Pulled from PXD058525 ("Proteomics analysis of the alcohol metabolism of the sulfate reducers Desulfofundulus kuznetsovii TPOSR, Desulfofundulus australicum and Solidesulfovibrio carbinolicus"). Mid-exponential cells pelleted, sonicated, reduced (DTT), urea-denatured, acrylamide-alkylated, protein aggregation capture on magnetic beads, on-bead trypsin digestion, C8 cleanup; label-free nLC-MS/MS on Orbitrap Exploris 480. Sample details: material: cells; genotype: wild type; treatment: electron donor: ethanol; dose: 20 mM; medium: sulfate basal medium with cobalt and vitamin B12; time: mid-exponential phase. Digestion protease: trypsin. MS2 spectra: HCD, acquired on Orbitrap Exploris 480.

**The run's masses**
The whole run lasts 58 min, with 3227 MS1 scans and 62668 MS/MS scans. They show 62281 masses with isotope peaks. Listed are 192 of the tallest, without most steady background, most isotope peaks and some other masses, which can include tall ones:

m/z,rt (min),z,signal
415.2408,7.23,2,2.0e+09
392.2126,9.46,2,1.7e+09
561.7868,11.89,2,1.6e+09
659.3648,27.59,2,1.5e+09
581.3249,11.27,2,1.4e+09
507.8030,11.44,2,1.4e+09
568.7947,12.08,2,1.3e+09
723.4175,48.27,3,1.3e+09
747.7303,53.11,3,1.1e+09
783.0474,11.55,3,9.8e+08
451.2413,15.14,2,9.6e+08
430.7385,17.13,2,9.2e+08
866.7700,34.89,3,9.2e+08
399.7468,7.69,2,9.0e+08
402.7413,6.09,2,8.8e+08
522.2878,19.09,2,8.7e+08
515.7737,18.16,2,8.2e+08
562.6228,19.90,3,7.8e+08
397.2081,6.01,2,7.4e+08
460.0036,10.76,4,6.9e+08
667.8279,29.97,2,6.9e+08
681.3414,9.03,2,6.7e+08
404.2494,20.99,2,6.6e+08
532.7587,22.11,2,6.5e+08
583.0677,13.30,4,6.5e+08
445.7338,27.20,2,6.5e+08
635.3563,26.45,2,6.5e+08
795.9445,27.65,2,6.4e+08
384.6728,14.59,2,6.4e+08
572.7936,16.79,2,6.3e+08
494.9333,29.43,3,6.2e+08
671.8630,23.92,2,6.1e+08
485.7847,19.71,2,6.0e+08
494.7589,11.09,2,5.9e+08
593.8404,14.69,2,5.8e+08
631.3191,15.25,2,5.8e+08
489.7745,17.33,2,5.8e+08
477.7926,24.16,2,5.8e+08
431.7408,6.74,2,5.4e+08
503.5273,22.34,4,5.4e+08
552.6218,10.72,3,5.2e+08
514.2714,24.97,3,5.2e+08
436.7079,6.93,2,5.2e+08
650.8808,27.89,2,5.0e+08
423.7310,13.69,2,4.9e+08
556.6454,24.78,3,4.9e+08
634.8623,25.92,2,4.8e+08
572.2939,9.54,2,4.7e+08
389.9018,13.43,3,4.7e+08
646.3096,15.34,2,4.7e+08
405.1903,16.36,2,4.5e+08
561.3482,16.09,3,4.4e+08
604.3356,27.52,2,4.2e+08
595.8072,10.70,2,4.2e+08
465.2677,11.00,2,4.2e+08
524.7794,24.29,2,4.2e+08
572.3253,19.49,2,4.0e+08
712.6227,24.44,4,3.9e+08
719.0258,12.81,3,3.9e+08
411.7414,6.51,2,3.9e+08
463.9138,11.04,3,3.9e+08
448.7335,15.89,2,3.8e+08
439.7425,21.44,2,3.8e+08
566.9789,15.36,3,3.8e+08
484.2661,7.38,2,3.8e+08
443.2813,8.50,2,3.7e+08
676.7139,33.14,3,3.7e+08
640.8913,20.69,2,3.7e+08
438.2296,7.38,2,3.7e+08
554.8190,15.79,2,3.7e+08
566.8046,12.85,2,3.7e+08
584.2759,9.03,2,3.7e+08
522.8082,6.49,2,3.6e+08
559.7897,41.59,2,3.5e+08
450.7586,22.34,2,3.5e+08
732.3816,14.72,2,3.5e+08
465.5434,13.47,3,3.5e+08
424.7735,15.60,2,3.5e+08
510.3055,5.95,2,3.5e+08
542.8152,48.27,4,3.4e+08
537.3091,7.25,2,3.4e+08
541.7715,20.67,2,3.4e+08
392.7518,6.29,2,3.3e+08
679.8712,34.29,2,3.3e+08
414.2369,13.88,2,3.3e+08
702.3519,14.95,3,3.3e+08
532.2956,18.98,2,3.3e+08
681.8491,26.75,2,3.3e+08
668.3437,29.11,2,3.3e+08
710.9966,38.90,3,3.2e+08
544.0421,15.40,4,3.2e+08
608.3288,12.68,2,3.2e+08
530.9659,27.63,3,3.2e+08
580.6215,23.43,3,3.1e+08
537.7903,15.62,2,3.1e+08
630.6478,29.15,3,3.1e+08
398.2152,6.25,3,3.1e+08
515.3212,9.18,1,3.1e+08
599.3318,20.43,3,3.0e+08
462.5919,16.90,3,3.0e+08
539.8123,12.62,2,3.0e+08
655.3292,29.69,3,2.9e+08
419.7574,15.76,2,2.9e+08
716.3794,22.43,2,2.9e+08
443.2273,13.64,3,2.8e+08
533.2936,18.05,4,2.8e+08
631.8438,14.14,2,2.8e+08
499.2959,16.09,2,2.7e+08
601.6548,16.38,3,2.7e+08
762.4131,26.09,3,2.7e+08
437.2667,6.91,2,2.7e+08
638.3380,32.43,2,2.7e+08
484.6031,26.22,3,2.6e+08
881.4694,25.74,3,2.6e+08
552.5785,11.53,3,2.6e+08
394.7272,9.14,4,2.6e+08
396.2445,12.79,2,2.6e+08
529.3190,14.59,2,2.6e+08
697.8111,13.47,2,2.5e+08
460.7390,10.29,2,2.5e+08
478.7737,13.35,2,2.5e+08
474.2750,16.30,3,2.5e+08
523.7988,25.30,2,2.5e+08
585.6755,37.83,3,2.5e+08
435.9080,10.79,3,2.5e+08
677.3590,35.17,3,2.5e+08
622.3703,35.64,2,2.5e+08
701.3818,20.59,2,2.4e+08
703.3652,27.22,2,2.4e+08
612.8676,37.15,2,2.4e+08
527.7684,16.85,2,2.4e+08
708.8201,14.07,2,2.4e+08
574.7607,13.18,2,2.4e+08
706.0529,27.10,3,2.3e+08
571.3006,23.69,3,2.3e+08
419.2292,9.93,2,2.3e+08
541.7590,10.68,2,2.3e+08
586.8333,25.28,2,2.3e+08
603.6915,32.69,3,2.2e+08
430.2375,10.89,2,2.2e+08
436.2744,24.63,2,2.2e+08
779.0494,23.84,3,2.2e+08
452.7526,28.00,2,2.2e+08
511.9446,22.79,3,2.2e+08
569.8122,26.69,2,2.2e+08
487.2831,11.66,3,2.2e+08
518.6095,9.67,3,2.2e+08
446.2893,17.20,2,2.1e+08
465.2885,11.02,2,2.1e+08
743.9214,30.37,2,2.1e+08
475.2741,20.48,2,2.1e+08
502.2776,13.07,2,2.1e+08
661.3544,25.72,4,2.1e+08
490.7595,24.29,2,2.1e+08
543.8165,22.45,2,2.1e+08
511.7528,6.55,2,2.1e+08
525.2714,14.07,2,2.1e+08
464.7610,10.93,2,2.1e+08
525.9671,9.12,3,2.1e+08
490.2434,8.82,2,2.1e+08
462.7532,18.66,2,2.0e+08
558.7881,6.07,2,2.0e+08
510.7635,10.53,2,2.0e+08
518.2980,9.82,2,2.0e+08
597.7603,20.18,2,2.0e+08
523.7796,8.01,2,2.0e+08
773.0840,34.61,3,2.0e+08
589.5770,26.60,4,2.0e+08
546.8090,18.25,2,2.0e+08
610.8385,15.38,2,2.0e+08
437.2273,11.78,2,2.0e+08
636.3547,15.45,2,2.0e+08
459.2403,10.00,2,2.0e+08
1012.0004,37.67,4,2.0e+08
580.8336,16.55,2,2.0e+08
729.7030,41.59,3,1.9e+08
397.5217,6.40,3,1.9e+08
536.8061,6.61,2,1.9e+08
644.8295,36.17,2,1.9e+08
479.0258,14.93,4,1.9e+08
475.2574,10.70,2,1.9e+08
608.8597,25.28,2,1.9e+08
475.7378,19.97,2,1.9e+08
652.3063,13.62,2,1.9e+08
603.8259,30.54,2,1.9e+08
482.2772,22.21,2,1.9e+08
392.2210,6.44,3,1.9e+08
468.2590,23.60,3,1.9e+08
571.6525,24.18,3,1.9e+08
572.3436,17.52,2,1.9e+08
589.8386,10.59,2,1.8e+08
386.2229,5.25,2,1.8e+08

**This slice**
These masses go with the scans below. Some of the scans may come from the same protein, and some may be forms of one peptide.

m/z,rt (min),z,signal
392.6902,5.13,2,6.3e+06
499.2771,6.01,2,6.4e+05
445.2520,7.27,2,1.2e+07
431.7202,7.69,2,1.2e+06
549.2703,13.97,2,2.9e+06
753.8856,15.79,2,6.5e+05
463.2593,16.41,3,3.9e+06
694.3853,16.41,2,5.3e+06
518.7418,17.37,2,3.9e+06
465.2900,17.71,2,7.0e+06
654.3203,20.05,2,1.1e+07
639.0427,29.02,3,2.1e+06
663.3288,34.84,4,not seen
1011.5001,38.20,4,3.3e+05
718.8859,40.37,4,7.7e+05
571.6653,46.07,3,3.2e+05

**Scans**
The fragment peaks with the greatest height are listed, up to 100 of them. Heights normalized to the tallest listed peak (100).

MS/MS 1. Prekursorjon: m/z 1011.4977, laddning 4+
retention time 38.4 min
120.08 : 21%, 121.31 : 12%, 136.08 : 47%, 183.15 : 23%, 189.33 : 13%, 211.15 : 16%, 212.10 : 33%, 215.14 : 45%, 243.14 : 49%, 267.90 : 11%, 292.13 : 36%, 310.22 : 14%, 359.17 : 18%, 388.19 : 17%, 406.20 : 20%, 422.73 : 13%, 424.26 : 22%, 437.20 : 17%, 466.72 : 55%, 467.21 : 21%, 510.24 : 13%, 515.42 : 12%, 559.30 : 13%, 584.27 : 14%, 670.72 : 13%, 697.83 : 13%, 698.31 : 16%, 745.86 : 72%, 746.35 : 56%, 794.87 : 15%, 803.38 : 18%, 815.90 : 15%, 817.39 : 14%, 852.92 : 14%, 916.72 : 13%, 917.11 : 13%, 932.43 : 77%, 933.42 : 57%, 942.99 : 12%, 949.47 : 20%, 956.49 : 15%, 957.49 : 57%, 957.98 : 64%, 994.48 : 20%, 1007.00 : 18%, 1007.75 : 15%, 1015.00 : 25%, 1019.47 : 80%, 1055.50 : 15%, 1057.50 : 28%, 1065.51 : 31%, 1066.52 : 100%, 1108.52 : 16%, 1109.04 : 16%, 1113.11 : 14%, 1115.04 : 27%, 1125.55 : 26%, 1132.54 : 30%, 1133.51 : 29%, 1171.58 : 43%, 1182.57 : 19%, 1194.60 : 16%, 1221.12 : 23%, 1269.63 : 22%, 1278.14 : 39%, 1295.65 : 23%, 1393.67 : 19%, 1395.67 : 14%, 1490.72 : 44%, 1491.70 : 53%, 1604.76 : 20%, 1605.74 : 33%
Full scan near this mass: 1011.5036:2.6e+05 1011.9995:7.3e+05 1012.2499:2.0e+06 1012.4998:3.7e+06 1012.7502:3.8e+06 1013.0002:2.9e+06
Top hit: no confident match
Seems to contain ions of: EIYQPWHTFKDNVGISTDPIVNPNFISPHNFMMR [z=4] - 243.14 (b2), 406.20 (b3), 437.20 (y3), 584.27 (y4), 698.31 (y5), 817.39 (b6), 1055.50 (b8), 1132.54 (y9)

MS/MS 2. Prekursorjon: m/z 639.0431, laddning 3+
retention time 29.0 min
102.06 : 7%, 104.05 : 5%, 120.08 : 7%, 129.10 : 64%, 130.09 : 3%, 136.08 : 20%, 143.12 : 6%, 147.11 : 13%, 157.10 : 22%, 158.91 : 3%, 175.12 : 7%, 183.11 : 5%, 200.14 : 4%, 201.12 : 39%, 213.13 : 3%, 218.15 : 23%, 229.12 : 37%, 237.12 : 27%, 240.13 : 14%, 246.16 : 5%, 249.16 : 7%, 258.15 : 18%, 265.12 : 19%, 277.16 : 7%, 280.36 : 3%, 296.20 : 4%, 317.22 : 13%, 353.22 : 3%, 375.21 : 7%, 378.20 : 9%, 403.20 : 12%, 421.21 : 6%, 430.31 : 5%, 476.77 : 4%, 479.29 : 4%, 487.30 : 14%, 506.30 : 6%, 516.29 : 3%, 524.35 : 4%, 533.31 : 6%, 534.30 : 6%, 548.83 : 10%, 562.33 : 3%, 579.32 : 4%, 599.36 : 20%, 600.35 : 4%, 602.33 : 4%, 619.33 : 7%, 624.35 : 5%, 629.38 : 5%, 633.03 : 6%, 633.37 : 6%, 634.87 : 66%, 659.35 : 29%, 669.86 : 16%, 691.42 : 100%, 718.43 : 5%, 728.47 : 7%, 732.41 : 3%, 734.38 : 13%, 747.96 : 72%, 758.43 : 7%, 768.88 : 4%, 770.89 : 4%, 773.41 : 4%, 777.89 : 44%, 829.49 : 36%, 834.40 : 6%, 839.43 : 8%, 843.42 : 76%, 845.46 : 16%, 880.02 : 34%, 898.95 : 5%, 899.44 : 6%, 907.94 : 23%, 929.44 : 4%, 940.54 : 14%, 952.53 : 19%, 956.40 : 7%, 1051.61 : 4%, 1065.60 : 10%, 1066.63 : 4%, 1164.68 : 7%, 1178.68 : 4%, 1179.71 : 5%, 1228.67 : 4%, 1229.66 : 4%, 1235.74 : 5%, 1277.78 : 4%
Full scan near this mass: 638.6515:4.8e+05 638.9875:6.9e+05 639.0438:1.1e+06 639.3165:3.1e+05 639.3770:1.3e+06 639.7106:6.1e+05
Top hit: GVTYLLATRPDVAGAIVAK
ID confidence: very high, 99%
Fragment matches: 147.11 (y1), 218.15 (y2), 317.22 (y3), 430.31 (y4), 728.47 (y8), 548.83 (y11²⁺), 599.36 (y12²⁺), 634.87 (y13²⁺), 691.42 (y14²⁺), 747.96 (y15²⁺), 829.49 (y16²⁺), 880.02 (y17²⁺), 157.10 (b2), 258.15 (b3), 421.21 (b4), 534.30 (b5), 718.43 (b7), 130.09 (y1-NH3), 200.14 (y2-H2O), 201.12 (y2-NH3), 240.13 (b3-H2O), 403.20 (b4-H2O), 516.29 (b5-H2O), 129.10 (a2), 506.30 (a5), 633.37 (p-NH3³⁺), 237.12 (int TY-CO), 249.16 (int YL-CO), 265.12 (int TY), 277.16 (int YL), 378.20 (int TYL), 136.08 (immonium Y)

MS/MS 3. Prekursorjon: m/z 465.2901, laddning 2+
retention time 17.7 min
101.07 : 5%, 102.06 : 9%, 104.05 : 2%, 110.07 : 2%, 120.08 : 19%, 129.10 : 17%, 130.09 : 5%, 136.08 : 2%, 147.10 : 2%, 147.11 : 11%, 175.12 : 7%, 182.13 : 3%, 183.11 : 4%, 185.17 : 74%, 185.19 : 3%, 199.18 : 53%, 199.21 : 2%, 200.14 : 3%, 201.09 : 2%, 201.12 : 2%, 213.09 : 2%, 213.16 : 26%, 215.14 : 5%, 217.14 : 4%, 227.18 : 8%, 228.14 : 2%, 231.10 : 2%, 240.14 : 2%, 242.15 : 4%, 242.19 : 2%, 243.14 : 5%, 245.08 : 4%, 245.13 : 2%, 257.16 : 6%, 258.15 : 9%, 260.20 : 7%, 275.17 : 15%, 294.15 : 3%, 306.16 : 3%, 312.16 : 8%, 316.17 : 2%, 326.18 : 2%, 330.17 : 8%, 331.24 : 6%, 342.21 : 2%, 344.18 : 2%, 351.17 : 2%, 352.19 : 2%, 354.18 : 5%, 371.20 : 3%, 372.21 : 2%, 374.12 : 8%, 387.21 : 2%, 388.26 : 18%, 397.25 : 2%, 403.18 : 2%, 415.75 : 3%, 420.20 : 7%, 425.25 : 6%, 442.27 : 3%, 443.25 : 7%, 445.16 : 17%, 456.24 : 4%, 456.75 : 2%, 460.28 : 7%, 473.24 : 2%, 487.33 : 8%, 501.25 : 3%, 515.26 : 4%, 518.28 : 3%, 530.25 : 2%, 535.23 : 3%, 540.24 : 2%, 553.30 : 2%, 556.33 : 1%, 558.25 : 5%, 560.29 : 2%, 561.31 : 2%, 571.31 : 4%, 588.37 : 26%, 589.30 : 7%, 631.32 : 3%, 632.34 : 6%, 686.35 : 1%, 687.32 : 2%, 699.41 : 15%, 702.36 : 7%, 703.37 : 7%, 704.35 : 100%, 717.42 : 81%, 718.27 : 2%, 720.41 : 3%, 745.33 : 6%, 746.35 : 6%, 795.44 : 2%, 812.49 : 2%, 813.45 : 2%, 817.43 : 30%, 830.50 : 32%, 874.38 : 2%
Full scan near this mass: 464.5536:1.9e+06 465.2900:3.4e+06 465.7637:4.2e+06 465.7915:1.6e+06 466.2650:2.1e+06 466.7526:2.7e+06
Top hit: VLETVLQK
ID confidence: very high, 99%
Fragment matches: 147.11 (y1), 275.17 (y2), 388.26 (y3), 487.33 (y4), 588.37 (y5), 717.42 (y6), 830.50 (y7), 415.75 (y7²⁺), 213.16 (b2), 342.21 (b3), 443.25 (b4), 129.10 (y1-H2O), 130.09 (y1-NH3), 257.16 (y2-H2O), 258.15 (y2-NH3), 699.41 (y6-H2O), 812.49 (y7-H2O), 425.25 (b4-H2O), 185.17 (a2), 312.16 (int ETV-H2O), 330.17 (int ETV), 344.18 (int LET), 442.27 (int TVLQ), 101.07 (immonium Q), 102.06 (immonium E)

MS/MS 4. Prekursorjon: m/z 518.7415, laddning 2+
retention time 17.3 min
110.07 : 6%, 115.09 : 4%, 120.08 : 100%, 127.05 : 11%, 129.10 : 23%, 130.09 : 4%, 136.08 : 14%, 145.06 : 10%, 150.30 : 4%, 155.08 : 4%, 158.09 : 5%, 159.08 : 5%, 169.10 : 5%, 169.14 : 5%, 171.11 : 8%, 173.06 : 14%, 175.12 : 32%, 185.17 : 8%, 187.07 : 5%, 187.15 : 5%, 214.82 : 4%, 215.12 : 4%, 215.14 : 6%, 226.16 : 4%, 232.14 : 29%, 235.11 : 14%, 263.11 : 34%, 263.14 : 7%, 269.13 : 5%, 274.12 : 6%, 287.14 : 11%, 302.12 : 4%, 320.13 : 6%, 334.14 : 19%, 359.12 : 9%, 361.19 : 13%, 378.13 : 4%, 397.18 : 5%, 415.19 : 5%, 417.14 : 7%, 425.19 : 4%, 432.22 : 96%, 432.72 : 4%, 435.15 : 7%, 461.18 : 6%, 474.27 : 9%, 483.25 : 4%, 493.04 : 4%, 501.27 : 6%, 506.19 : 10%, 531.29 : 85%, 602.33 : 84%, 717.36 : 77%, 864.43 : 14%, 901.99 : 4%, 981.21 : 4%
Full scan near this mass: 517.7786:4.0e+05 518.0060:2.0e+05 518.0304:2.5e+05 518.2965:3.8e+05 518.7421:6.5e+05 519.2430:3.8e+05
Top hit: GDFDAVAEGR
ID confidence: very high, 99%
Fragment matches: 175.12 (y1), 232.14 (y2), 361.19 (y3), 432.22 (y4), 531.29 (y5), 602.33 (y6), 717.36 (y7), 864.43 (y8), 432.72 (y8²⁺), 173.06 (b2), 320.13 (b3), 435.15 (b4), 506.19 (b5), 158.09 (y1-NH3), 215.12 (y2-NH3), 415.19 (y4-NH3), 302.12 (b3-H2O), 417.14 (b4-H2O), 145.06 (a2), 159.08 (int DA-CO), 171.11 (int AV), 187.07 (int DA), 235.11 (int DF-CO), 263.11 (int DF), 334.14 (int FDA), 378.13 (int DFD), 120.08 (immonium F)

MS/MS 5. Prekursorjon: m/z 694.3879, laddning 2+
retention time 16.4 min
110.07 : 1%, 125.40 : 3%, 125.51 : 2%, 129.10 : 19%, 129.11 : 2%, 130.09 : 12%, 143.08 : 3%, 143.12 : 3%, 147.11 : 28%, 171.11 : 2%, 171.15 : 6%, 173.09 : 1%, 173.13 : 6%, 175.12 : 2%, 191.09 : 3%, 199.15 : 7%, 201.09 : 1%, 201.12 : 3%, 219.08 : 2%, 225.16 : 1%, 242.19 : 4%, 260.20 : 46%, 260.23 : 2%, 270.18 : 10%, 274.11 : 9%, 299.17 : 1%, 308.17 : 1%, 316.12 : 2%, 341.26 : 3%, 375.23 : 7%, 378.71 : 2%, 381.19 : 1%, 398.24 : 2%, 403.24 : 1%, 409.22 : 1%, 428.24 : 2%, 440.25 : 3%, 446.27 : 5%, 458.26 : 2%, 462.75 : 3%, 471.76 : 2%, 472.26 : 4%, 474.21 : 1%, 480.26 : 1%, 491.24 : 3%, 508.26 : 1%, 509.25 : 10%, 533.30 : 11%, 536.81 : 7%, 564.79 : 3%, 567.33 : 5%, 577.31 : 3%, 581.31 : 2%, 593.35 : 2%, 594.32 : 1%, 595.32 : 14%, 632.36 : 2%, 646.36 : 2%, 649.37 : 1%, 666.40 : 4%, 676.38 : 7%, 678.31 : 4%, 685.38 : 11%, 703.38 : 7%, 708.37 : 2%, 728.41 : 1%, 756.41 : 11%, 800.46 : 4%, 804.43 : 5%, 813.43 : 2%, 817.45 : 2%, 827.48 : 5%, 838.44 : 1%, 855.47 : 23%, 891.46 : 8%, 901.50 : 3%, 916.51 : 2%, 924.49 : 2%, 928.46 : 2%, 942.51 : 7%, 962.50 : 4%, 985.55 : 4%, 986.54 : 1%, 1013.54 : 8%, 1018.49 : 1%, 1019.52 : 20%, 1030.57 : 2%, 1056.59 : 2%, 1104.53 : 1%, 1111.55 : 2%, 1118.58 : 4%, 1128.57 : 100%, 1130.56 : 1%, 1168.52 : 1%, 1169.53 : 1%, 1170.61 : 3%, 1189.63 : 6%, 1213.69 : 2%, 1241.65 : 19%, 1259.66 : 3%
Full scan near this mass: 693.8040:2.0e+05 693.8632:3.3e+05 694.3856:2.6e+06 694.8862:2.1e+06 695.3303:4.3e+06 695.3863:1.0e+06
Top hit: SIDRVNAVSADLK
ID confidence: very high, 99%
Fragment matches: 147.11 (y1), 260.20 (y2), 375.23 (y3), 446.27 (y4), 533.30 (y5), 632.36 (y6), 817.45 (y8), 916.51 (y9), 536.81 (y10²⁺), 201.12 (b2), 472.26 (b4), 756.41 (b7), 378.71 (b7²⁺), 855.47 (b8), 428.24 (b8²⁺), 942.51 (b9), 471.76 (b9²⁺), 1013.54 (b10), 1128.57 (b11), 564.79 (b11²⁺), 1241.65 (b12), 129.10 (y1-H2O), 130.09 (y1-NH3), 242.19 (y2-H2O), 308.17 (y6-NH3²⁺), 838.44 (b8-NH3), 924.49 (b9-H2O), 462.75 (b9-H2O²⁺), 1111.55 (b11-NH3), 173.13 (a2), 728.41 (a7), 827.48 (a8), 985.55 (a10), 143.12 (int AV-CO), 171.11 (int AV), 274.11 (int SAD), 129.11 (immonium R)

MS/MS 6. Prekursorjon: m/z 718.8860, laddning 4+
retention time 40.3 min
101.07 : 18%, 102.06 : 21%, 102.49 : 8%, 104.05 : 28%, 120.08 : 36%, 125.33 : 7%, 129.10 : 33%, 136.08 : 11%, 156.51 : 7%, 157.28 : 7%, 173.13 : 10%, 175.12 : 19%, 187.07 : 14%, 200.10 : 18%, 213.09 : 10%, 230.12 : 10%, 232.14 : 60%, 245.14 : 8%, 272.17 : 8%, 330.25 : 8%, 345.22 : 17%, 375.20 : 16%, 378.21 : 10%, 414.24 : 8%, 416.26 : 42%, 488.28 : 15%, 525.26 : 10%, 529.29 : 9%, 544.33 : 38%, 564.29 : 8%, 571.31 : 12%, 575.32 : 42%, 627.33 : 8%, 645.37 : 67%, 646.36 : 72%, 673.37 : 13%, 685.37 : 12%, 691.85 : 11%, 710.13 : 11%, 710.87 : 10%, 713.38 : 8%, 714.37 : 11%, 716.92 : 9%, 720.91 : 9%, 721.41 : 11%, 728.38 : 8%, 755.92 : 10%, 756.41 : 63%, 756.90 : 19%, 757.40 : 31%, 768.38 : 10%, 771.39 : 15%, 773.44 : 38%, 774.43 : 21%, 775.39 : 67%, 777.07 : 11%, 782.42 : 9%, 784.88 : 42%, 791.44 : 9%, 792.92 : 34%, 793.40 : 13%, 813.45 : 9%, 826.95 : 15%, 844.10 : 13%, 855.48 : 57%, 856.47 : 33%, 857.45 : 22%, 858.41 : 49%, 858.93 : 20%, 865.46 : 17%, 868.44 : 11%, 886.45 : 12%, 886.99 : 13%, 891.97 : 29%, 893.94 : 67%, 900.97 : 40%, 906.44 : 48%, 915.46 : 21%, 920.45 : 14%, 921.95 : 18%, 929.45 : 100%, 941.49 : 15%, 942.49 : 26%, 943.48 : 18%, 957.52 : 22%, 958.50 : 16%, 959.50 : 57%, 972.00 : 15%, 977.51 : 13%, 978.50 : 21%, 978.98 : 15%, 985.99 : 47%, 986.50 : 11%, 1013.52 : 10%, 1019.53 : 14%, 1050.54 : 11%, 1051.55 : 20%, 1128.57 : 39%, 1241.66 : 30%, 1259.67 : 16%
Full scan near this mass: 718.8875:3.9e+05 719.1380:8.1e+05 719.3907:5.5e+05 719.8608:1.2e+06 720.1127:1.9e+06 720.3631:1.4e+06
Compared with scan 5, the neutral mass is about 1484.75 Da heavier. Recurring here: that scan's b7, b8, b9, b11 and b12.
Top hit: SIDRVNAVSADLKAAMSALGEQTQAIGR
ID confidence: very high, 99%
Fragment matches: 175.12 (y1), 232.14 (y2), 345.22 (y3), 416.26 (y4), 544.33 (y5), 645.37 (y6), 773.44 (y7), 959.50 (y9), 685.37 (b6), 756.41 (b7), 855.48 (b8), 942.49 (b9), 1128.57 (b11), 1241.66 (b12), 720.91 (b14²⁺), 865.46 (b17²⁺), 900.97 (b18²⁺), 957.52 (b19²⁺), 1050.54 (b21²⁺), 777.07 (b23³⁺), 378.21 (y7-H2O²⁺), 941.49 (y9-H2O), 891.97 (b18-H2O²⁺), 977.51 (b20-NH3²⁺), 173.13 (a2), 714.37 (p-H2O⁴⁺), 101.07 (immonium Q), 102.06 (immonium E), 104.05 (immonium M), 721.41 (b14²⁺ iso1)

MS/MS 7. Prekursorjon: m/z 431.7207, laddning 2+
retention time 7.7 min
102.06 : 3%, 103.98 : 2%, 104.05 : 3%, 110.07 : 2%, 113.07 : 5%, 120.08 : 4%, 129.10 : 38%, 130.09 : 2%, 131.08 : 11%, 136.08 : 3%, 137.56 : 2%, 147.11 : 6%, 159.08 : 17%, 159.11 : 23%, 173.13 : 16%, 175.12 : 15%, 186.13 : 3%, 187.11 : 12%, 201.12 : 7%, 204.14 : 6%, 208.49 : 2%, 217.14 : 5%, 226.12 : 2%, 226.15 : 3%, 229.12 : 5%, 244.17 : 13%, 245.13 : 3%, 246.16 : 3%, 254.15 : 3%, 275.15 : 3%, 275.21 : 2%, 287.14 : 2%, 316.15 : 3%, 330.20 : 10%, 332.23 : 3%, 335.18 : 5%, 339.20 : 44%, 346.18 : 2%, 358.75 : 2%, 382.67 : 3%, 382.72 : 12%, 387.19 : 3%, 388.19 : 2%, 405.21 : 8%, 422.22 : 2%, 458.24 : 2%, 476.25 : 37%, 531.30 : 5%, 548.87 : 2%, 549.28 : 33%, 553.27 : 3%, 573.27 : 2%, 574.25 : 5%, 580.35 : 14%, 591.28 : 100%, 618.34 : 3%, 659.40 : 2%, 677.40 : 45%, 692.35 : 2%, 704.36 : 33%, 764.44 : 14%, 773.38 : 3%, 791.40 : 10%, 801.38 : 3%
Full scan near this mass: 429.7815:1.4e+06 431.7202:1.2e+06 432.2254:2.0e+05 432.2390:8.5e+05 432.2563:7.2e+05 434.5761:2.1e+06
Top hit: ASIDATER
ID confidence: very high, 99%
Fragment matches: 175.12 (y1), 405.21 (y3), 476.25 (y4), 591.28 (y5), 704.36 (y6), 791.40 (y7), 159.08 (b2), 387.19 (b4), 287.14 (y2-NH3), 388.19 (y3-NH3), 458.24 (y4-H2O), 573.27 (y5-H2O), 574.25 (y5-NH3), 773.38 (y7-H2O), 254.15 (b3-H2O), 131.08 (a2), 244.17 (a3), 173.13 (int SI-CO), 201.12 (int SI), 229.12 (int ID), 316.15 (int SID), 102.06 (immonium E)

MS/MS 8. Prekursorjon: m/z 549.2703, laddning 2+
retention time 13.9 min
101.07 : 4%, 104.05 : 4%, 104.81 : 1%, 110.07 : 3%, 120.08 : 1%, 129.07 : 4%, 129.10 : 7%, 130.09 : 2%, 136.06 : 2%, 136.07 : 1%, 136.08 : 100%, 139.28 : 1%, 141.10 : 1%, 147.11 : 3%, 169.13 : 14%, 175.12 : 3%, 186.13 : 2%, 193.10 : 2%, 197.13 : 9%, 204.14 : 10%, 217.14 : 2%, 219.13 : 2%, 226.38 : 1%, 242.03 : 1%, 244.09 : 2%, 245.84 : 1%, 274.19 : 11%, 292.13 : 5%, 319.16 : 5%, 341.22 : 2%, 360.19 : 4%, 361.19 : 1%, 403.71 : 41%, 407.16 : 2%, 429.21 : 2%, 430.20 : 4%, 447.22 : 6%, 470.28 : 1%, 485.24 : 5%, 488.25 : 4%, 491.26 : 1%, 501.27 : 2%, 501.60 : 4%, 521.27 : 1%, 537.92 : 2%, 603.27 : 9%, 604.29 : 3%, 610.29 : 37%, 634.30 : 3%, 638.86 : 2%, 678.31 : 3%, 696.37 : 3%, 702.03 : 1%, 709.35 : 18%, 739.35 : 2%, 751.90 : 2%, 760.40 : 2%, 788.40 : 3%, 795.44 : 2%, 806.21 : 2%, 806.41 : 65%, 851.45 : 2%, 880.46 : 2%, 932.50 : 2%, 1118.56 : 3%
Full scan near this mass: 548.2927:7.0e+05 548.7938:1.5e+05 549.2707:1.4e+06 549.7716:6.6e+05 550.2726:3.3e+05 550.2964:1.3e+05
Top hit: AGYPVYQDGK
ID confidence: very high, 99%
Fragment matches: 147.11 (y1), 204.14 (y2), 319.16 (y3), 447.22 (y4), 610.29 (y5), 709.35 (y6), 806.41 (y7), 403.71 (y7²⁺), 485.24 (y8²⁺), 129.07 (b2), 292.13 (b3), 488.25 (b5), 129.10 (y1-H2O), 130.09 (y1-NH3), 186.13 (y2-H2O), 429.21 (y4-H2O), 430.20 (y4-NH3), 788.40 (y7-H2O), 101.07 (a2), 169.13 (int PV-CO), 197.13 (int PV), 244.09 (int QD), 360.19 (int YPV), 136.08 (immonium Y)

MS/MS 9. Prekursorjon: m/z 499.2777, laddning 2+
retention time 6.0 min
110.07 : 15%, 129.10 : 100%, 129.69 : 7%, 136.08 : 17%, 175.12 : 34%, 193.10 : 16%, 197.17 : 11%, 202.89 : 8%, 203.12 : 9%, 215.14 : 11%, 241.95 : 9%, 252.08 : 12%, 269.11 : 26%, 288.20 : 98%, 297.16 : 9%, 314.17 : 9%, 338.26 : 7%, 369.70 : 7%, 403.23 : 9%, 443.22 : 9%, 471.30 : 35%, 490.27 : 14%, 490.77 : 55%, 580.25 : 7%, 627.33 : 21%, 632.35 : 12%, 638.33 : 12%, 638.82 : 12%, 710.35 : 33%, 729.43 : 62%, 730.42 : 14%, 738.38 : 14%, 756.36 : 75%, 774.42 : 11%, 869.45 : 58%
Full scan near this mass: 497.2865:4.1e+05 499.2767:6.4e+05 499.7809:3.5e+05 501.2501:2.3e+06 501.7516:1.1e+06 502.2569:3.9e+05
Top hit: KLESHDLR
ID confidence: very high, 99%
Fragment matches: 175.12 (y1), 288.20 (y2), 403.23 (y3), 627.33 (y5), 314.17 (y5²⁺), 756.36 (y6), 869.45 (y7), 710.35 (b6), 490.27 (p-H2O²⁺), 490.77 (p-NH3²⁺), 110.07 (immonium H)

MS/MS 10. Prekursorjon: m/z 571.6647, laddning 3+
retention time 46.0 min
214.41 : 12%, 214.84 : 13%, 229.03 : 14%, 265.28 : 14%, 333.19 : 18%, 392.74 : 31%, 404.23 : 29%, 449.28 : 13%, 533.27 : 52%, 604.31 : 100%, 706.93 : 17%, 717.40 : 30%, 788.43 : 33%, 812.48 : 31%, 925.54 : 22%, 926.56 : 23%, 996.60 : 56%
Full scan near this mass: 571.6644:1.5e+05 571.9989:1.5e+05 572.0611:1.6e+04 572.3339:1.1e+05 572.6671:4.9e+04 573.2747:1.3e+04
Top hit: SGGVLREILALAEASAR
ID confidence: very high, 99%
Fragment matches: 333.19 (y3), 404.23 (y4), 533.27 (y5), 604.31 (y6), 717.40 (y7), 788.43 (y8), 706.93 (y13²⁺), 812.48 (b8), 925.54 (b9), 996.60 (b10)

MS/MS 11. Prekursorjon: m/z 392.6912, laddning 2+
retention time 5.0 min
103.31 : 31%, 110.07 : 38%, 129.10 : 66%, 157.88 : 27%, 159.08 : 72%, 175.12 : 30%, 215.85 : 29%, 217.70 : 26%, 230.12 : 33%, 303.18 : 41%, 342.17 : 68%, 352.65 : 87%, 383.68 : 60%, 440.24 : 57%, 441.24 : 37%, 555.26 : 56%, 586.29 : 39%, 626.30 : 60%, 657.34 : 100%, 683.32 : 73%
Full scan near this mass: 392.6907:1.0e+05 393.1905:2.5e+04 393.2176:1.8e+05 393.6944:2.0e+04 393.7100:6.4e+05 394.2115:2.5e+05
Top hit: TGADHQR
ID confidence: very high, 99%
Fragment matches: 175.12 (y1), 303.18 (y2), 440.24 (y3), 555.26 (y4), 626.30 (y5), 683.32 (y6), 342.17 (y6²⁺), 159.08 (b2), 230.12 (b3), 383.68 (p-H2O²⁺), 110.07 (immonium H)

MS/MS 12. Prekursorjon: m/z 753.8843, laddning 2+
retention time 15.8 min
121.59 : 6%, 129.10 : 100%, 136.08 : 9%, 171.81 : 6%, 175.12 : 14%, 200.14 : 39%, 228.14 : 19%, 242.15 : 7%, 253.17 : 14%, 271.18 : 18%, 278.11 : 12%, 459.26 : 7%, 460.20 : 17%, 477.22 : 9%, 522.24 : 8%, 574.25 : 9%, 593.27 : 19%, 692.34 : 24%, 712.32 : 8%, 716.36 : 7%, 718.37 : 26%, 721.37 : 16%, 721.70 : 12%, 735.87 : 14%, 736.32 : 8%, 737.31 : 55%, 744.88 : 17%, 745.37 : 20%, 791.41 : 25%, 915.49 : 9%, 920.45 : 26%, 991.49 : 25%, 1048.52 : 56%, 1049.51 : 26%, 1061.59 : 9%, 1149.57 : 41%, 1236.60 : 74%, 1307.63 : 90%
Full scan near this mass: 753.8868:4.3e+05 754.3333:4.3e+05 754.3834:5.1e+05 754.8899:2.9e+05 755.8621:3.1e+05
Top hit: AKASTGAEVVAESMR
ID confidence: very high, 99%
Fragment matches: 175.12 (y1), 522.24 (y4), 593.27 (y5), 692.34 (y6), 791.41 (y7), 920.45 (y8), 991.49 (y9), 1048.52 (y10), 1149.57 (y11), 1236.60 (y12), 1307.63 (y13), 718.37 (y14²⁺), 200.14 (b2), 271.18 (b3), 459.26 (b5), 716.36 (b8), 253.17 (b3-H2O), 744.88 (p-H2O²⁺), 745.37 (p-NH3²⁺)

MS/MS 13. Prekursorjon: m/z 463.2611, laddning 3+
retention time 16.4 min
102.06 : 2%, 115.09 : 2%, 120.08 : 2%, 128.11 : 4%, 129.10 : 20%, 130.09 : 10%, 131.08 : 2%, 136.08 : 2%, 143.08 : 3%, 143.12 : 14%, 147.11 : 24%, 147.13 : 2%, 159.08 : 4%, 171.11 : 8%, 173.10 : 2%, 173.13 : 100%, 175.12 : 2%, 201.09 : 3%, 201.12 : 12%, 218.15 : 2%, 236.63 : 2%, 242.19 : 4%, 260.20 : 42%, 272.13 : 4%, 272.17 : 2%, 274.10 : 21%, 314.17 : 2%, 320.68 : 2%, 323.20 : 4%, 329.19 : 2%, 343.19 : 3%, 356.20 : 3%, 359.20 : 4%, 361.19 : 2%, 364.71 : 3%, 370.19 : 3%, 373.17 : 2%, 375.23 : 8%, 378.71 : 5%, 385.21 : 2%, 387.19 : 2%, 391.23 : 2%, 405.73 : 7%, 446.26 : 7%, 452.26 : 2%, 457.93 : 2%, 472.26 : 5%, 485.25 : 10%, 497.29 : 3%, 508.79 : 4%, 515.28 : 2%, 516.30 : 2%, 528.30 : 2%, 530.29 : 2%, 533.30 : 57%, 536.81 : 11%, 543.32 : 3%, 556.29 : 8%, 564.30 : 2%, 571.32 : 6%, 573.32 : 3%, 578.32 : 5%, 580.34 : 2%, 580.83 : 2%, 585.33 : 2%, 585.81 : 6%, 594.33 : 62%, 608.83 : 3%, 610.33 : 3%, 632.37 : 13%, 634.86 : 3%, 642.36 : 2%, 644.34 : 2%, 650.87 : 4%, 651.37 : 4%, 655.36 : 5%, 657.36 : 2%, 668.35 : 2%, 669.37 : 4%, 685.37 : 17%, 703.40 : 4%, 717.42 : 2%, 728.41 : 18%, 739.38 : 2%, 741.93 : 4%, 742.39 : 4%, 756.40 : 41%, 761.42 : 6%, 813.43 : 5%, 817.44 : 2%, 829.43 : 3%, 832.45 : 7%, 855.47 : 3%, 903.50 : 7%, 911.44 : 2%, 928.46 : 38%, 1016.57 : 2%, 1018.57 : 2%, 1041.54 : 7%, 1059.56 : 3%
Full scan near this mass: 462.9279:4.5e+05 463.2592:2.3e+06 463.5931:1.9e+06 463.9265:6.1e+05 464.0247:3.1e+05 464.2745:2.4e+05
The same neutral mass as scan 5, at another charge and at about the same time. The peaks in common include scan 5's y1, y2, y3, y4, y5, y6, y8 and y10²⁺.
Top hit: SIDRVNAVSADLK
ID confidence: very high, 99%
Fragment matches: 147.11 (y1), 260.20 (y2), 375.23 (y3), 446.26 (y4), 533.30 (y5), 632.37 (y6), 703.40 (y7), 817.44 (y8), 536.81 (y10²⁺), 594.33 (y11²⁺), 650.87 (y12²⁺), 201.12 (b2), 472.26 (b4), 236.63 (b4²⁺), 571.32 (b5), 685.37 (b6), 343.19 (b6²⁺), 756.40 (b7), 378.71 (b7²⁺), 855.47 (b8), 129.10 (y1-H2O), 130.09 (y1-NH3), 242.19 (y2-H2O), 515.28 (y5-H2O), 528.30 (y10-NH3²⁺), 585.33 (y11-H2O²⁺), 585.81 (y11-NH3²⁺), 642.36 (y12-NH3²⁺), 739.38 (b7-NH3), 370.19 (b7-NH3²⁺), 173.13 (a2), 728.41 (a7), 131.08 (int SA-CO), 143.12 (int AV-CO), 159.08 (int SA), 171.11 (int AV), 274.10 (int SAD), 373.17 (int VSAD), 387.19 (int SADL), 485.25 (int DRVN), 651.37 (y12²⁺ iso1)

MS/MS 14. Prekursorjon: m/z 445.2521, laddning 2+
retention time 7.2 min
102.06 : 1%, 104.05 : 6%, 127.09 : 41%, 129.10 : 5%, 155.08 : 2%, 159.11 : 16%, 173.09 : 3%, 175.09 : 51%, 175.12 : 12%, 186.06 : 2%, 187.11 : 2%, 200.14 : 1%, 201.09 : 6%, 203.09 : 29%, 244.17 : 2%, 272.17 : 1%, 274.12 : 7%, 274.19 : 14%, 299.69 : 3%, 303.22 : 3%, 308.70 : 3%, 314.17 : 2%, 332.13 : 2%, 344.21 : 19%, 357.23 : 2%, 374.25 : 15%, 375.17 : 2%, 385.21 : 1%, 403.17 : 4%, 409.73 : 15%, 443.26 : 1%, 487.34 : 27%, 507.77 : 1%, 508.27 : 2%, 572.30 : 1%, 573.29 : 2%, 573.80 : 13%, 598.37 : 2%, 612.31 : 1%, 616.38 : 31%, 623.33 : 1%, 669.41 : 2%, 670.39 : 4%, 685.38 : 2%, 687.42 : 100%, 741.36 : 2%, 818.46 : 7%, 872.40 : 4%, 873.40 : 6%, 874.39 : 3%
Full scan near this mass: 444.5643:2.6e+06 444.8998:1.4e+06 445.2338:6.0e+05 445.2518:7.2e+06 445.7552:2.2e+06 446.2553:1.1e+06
Top hit: AMAEIAKR
ID confidence: very high, 99%
Fragment matches: 175.12 (y1), 303.22 (y2), 374.25 (y3), 487.34 (y4), 244.17 (y4²⁺), 616.38 (y5), 308.70 (y5²⁺), 687.42 (y6), 344.21 (y6²⁺), 818.46 (y7), 409.73 (y7²⁺), 203.09 (b2), 274.12 (b3), 403.17 (b4), 357.23 (y3-NH3), 598.37 (y5-H2O), 299.69 (y5-H2O²⁺), 669.41 (y6-H2O), 670.39 (y6-NH3), 175.09 (a2), 375.17 (a4), 173.09 (int AE-CO), 200.14 (int AK), 201.09 (int AE), 314.17 (int AEI), 332.13 (int MAE), 385.21 (int AEIA), 102.06 (immonium E), 104.05 (immonium M)

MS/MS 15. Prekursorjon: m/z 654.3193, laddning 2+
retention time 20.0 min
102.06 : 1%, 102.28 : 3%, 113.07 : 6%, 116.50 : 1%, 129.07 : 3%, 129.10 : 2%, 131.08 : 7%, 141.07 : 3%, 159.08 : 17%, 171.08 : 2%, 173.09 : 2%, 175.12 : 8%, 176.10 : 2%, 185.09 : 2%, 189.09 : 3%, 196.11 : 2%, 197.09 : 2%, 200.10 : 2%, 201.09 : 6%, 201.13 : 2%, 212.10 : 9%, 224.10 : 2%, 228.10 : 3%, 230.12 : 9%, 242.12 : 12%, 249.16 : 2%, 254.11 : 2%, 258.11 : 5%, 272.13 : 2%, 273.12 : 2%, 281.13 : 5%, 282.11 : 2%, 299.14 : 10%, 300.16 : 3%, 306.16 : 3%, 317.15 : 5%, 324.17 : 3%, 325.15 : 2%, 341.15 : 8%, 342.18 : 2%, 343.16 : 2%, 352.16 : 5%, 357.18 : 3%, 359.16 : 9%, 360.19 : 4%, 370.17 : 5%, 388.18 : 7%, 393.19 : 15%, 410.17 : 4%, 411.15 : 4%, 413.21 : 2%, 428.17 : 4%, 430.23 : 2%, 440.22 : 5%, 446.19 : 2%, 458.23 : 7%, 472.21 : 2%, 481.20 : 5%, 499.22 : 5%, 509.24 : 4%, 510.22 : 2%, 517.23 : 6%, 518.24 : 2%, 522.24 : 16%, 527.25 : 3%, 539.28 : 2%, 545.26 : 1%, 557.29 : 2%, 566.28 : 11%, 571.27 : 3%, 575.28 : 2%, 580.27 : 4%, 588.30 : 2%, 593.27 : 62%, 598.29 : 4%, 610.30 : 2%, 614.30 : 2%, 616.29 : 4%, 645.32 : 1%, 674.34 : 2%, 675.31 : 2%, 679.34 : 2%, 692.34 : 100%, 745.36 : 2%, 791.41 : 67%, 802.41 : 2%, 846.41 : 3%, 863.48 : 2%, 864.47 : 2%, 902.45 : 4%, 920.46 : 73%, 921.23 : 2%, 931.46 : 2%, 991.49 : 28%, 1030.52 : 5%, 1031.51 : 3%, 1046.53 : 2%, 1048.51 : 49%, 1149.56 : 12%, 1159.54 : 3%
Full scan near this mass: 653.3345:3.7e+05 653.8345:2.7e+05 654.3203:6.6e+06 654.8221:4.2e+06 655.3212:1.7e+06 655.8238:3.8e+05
Compared with scan 12, the neutral mass is about 199.13 Da lighter. The peaks in common include that scan's y4, y5, y6, y7, y8, y9, y10 and y11. Moved by the same mass: scan 12's b8 to 517.23 (b6 here).
Top hit: ASTGAEVVAESMR
ID confidence: very high, 99%
Fragment matches: 175.12 (y1), 306.16 (y2), 393.19 (y3), 522.24 (y4), 593.27 (y5), 692.34 (y6), 791.41 (y7), 920.46 (y8), 991.49 (y9), 1048.51 (y10), 1149.56 (y11), 159.08 (b2), 317.15 (b4), 388.18 (b5), 517.23 (b6), 616.29 (b7), 674.34 (y6-H2O), 902.45 (y8-H2O), 566.28 (y11-H2O²⁺), 141.07 (b2-H2O), 242.12 (b3-H2O), 299.14 (b4-H2O), 370.17 (b5-H2O), 499.22 (b6-H2O), 598.29 (b7-H2O), 131.08 (a2), 645.32 (p-H2O²⁺), 129.07 (int GA), 171.08 (int ST-H2O), 173.09 (int AE-CO), 189.09 (int ST), 201.09 (int AE), 212.10 (int TGA-H2O), 230.12 (int TGA), 258.11 (int GAE), 300.16 (int AEV), 357.18 (int GAEV), 359.16 (int TGAE), 102.06 (immonium E)

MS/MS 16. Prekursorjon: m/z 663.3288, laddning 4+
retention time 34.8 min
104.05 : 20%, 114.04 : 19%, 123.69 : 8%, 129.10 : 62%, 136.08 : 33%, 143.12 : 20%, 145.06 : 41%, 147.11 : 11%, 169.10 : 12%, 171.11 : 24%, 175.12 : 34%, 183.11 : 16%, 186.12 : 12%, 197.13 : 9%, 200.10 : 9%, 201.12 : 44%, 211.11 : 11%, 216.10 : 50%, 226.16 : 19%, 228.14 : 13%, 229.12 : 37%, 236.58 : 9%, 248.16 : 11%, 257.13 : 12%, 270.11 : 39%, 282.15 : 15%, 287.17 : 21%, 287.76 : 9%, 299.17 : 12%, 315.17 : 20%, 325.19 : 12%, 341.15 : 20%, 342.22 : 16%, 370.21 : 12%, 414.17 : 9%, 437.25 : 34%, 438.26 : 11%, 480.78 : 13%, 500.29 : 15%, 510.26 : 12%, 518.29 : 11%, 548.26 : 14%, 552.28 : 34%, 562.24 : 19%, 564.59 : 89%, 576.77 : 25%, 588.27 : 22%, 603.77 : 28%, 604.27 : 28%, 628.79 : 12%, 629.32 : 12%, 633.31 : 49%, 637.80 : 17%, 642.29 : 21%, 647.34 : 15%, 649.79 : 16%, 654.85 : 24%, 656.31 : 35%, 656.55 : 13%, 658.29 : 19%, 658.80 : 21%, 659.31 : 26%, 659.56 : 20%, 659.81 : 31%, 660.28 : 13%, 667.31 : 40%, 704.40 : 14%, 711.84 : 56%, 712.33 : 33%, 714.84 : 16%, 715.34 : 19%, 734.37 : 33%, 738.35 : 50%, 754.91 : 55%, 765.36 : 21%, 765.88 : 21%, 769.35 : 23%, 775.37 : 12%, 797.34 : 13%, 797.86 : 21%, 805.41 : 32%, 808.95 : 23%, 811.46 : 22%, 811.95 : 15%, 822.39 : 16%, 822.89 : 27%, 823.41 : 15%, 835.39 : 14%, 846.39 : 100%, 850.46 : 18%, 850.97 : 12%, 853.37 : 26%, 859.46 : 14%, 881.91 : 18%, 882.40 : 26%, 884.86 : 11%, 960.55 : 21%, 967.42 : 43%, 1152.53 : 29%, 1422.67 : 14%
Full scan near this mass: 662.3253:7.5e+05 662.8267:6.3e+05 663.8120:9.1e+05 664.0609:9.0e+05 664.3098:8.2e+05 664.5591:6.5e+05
Top hit: no reliable match

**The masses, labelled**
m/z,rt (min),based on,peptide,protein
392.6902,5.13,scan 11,TGADHQR,Chemotaxis protein (A0A4P6HNF8)
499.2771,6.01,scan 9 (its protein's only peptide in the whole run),KLESHDLR,Flagellar brake protein (A0A4P6HJ89) (rests on one peptide)
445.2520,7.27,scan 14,AMAEIAKR,Chemotaxis protein (A0A4P6HNF8)
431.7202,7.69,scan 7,ASIDATER,Chemotaxis protein (A0A4P6HNF8)
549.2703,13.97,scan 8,AGYPVYQDGK,Chemotaxis protein (A0A4P6HNF8)
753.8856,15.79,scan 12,AKASTGAEVVAESMR,Chemotaxis protein (A0A4P6HNF8)
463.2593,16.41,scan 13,SIDRVNAVSADLK,Chemotaxis protein (A0A4P6HNF8)
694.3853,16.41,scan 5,SIDRVNAVSADLK,Chemotaxis protein (A0A4P6HNF8)
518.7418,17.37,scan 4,GDFDAVAEGR,Chemotaxis protein (A0A4P6HNF8)
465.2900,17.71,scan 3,VLETVLQK,Chemotaxis protein (A0A4P6HNF8)
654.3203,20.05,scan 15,ASTGAEVVAESMR,Chemotaxis protein (A0A4P6HNF8)
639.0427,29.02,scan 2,GVTYLLATRPDVAGAIVAK,Chemotaxis protein (A0A4P6HNF8)
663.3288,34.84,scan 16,unlabelled,-
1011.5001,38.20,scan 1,unlabelled,-
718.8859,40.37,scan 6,SIDRVNAVSADLKAAMSALGEQTQAIGR,Chemotaxis protein (A0A4P6HNF8)
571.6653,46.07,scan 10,SGGVLREILALAEASAR,Chemotaxis protein (A0A4P6HNF8)

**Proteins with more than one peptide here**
- Scans 2, 3, 4, 5, 6, 7, 8, 10, 11, 12, 13, 14 and 15: 12 peptides of Chemotaxis protein (C3Y92_16585, A0A4P6HNF8, Solidesulfovibrio carbinolicus). These scans cover residues 64-82, 155-164, 223-230, 270-277, 322-331, 383-390, 423-429, 465-507 and 596-612 of its 676 residues.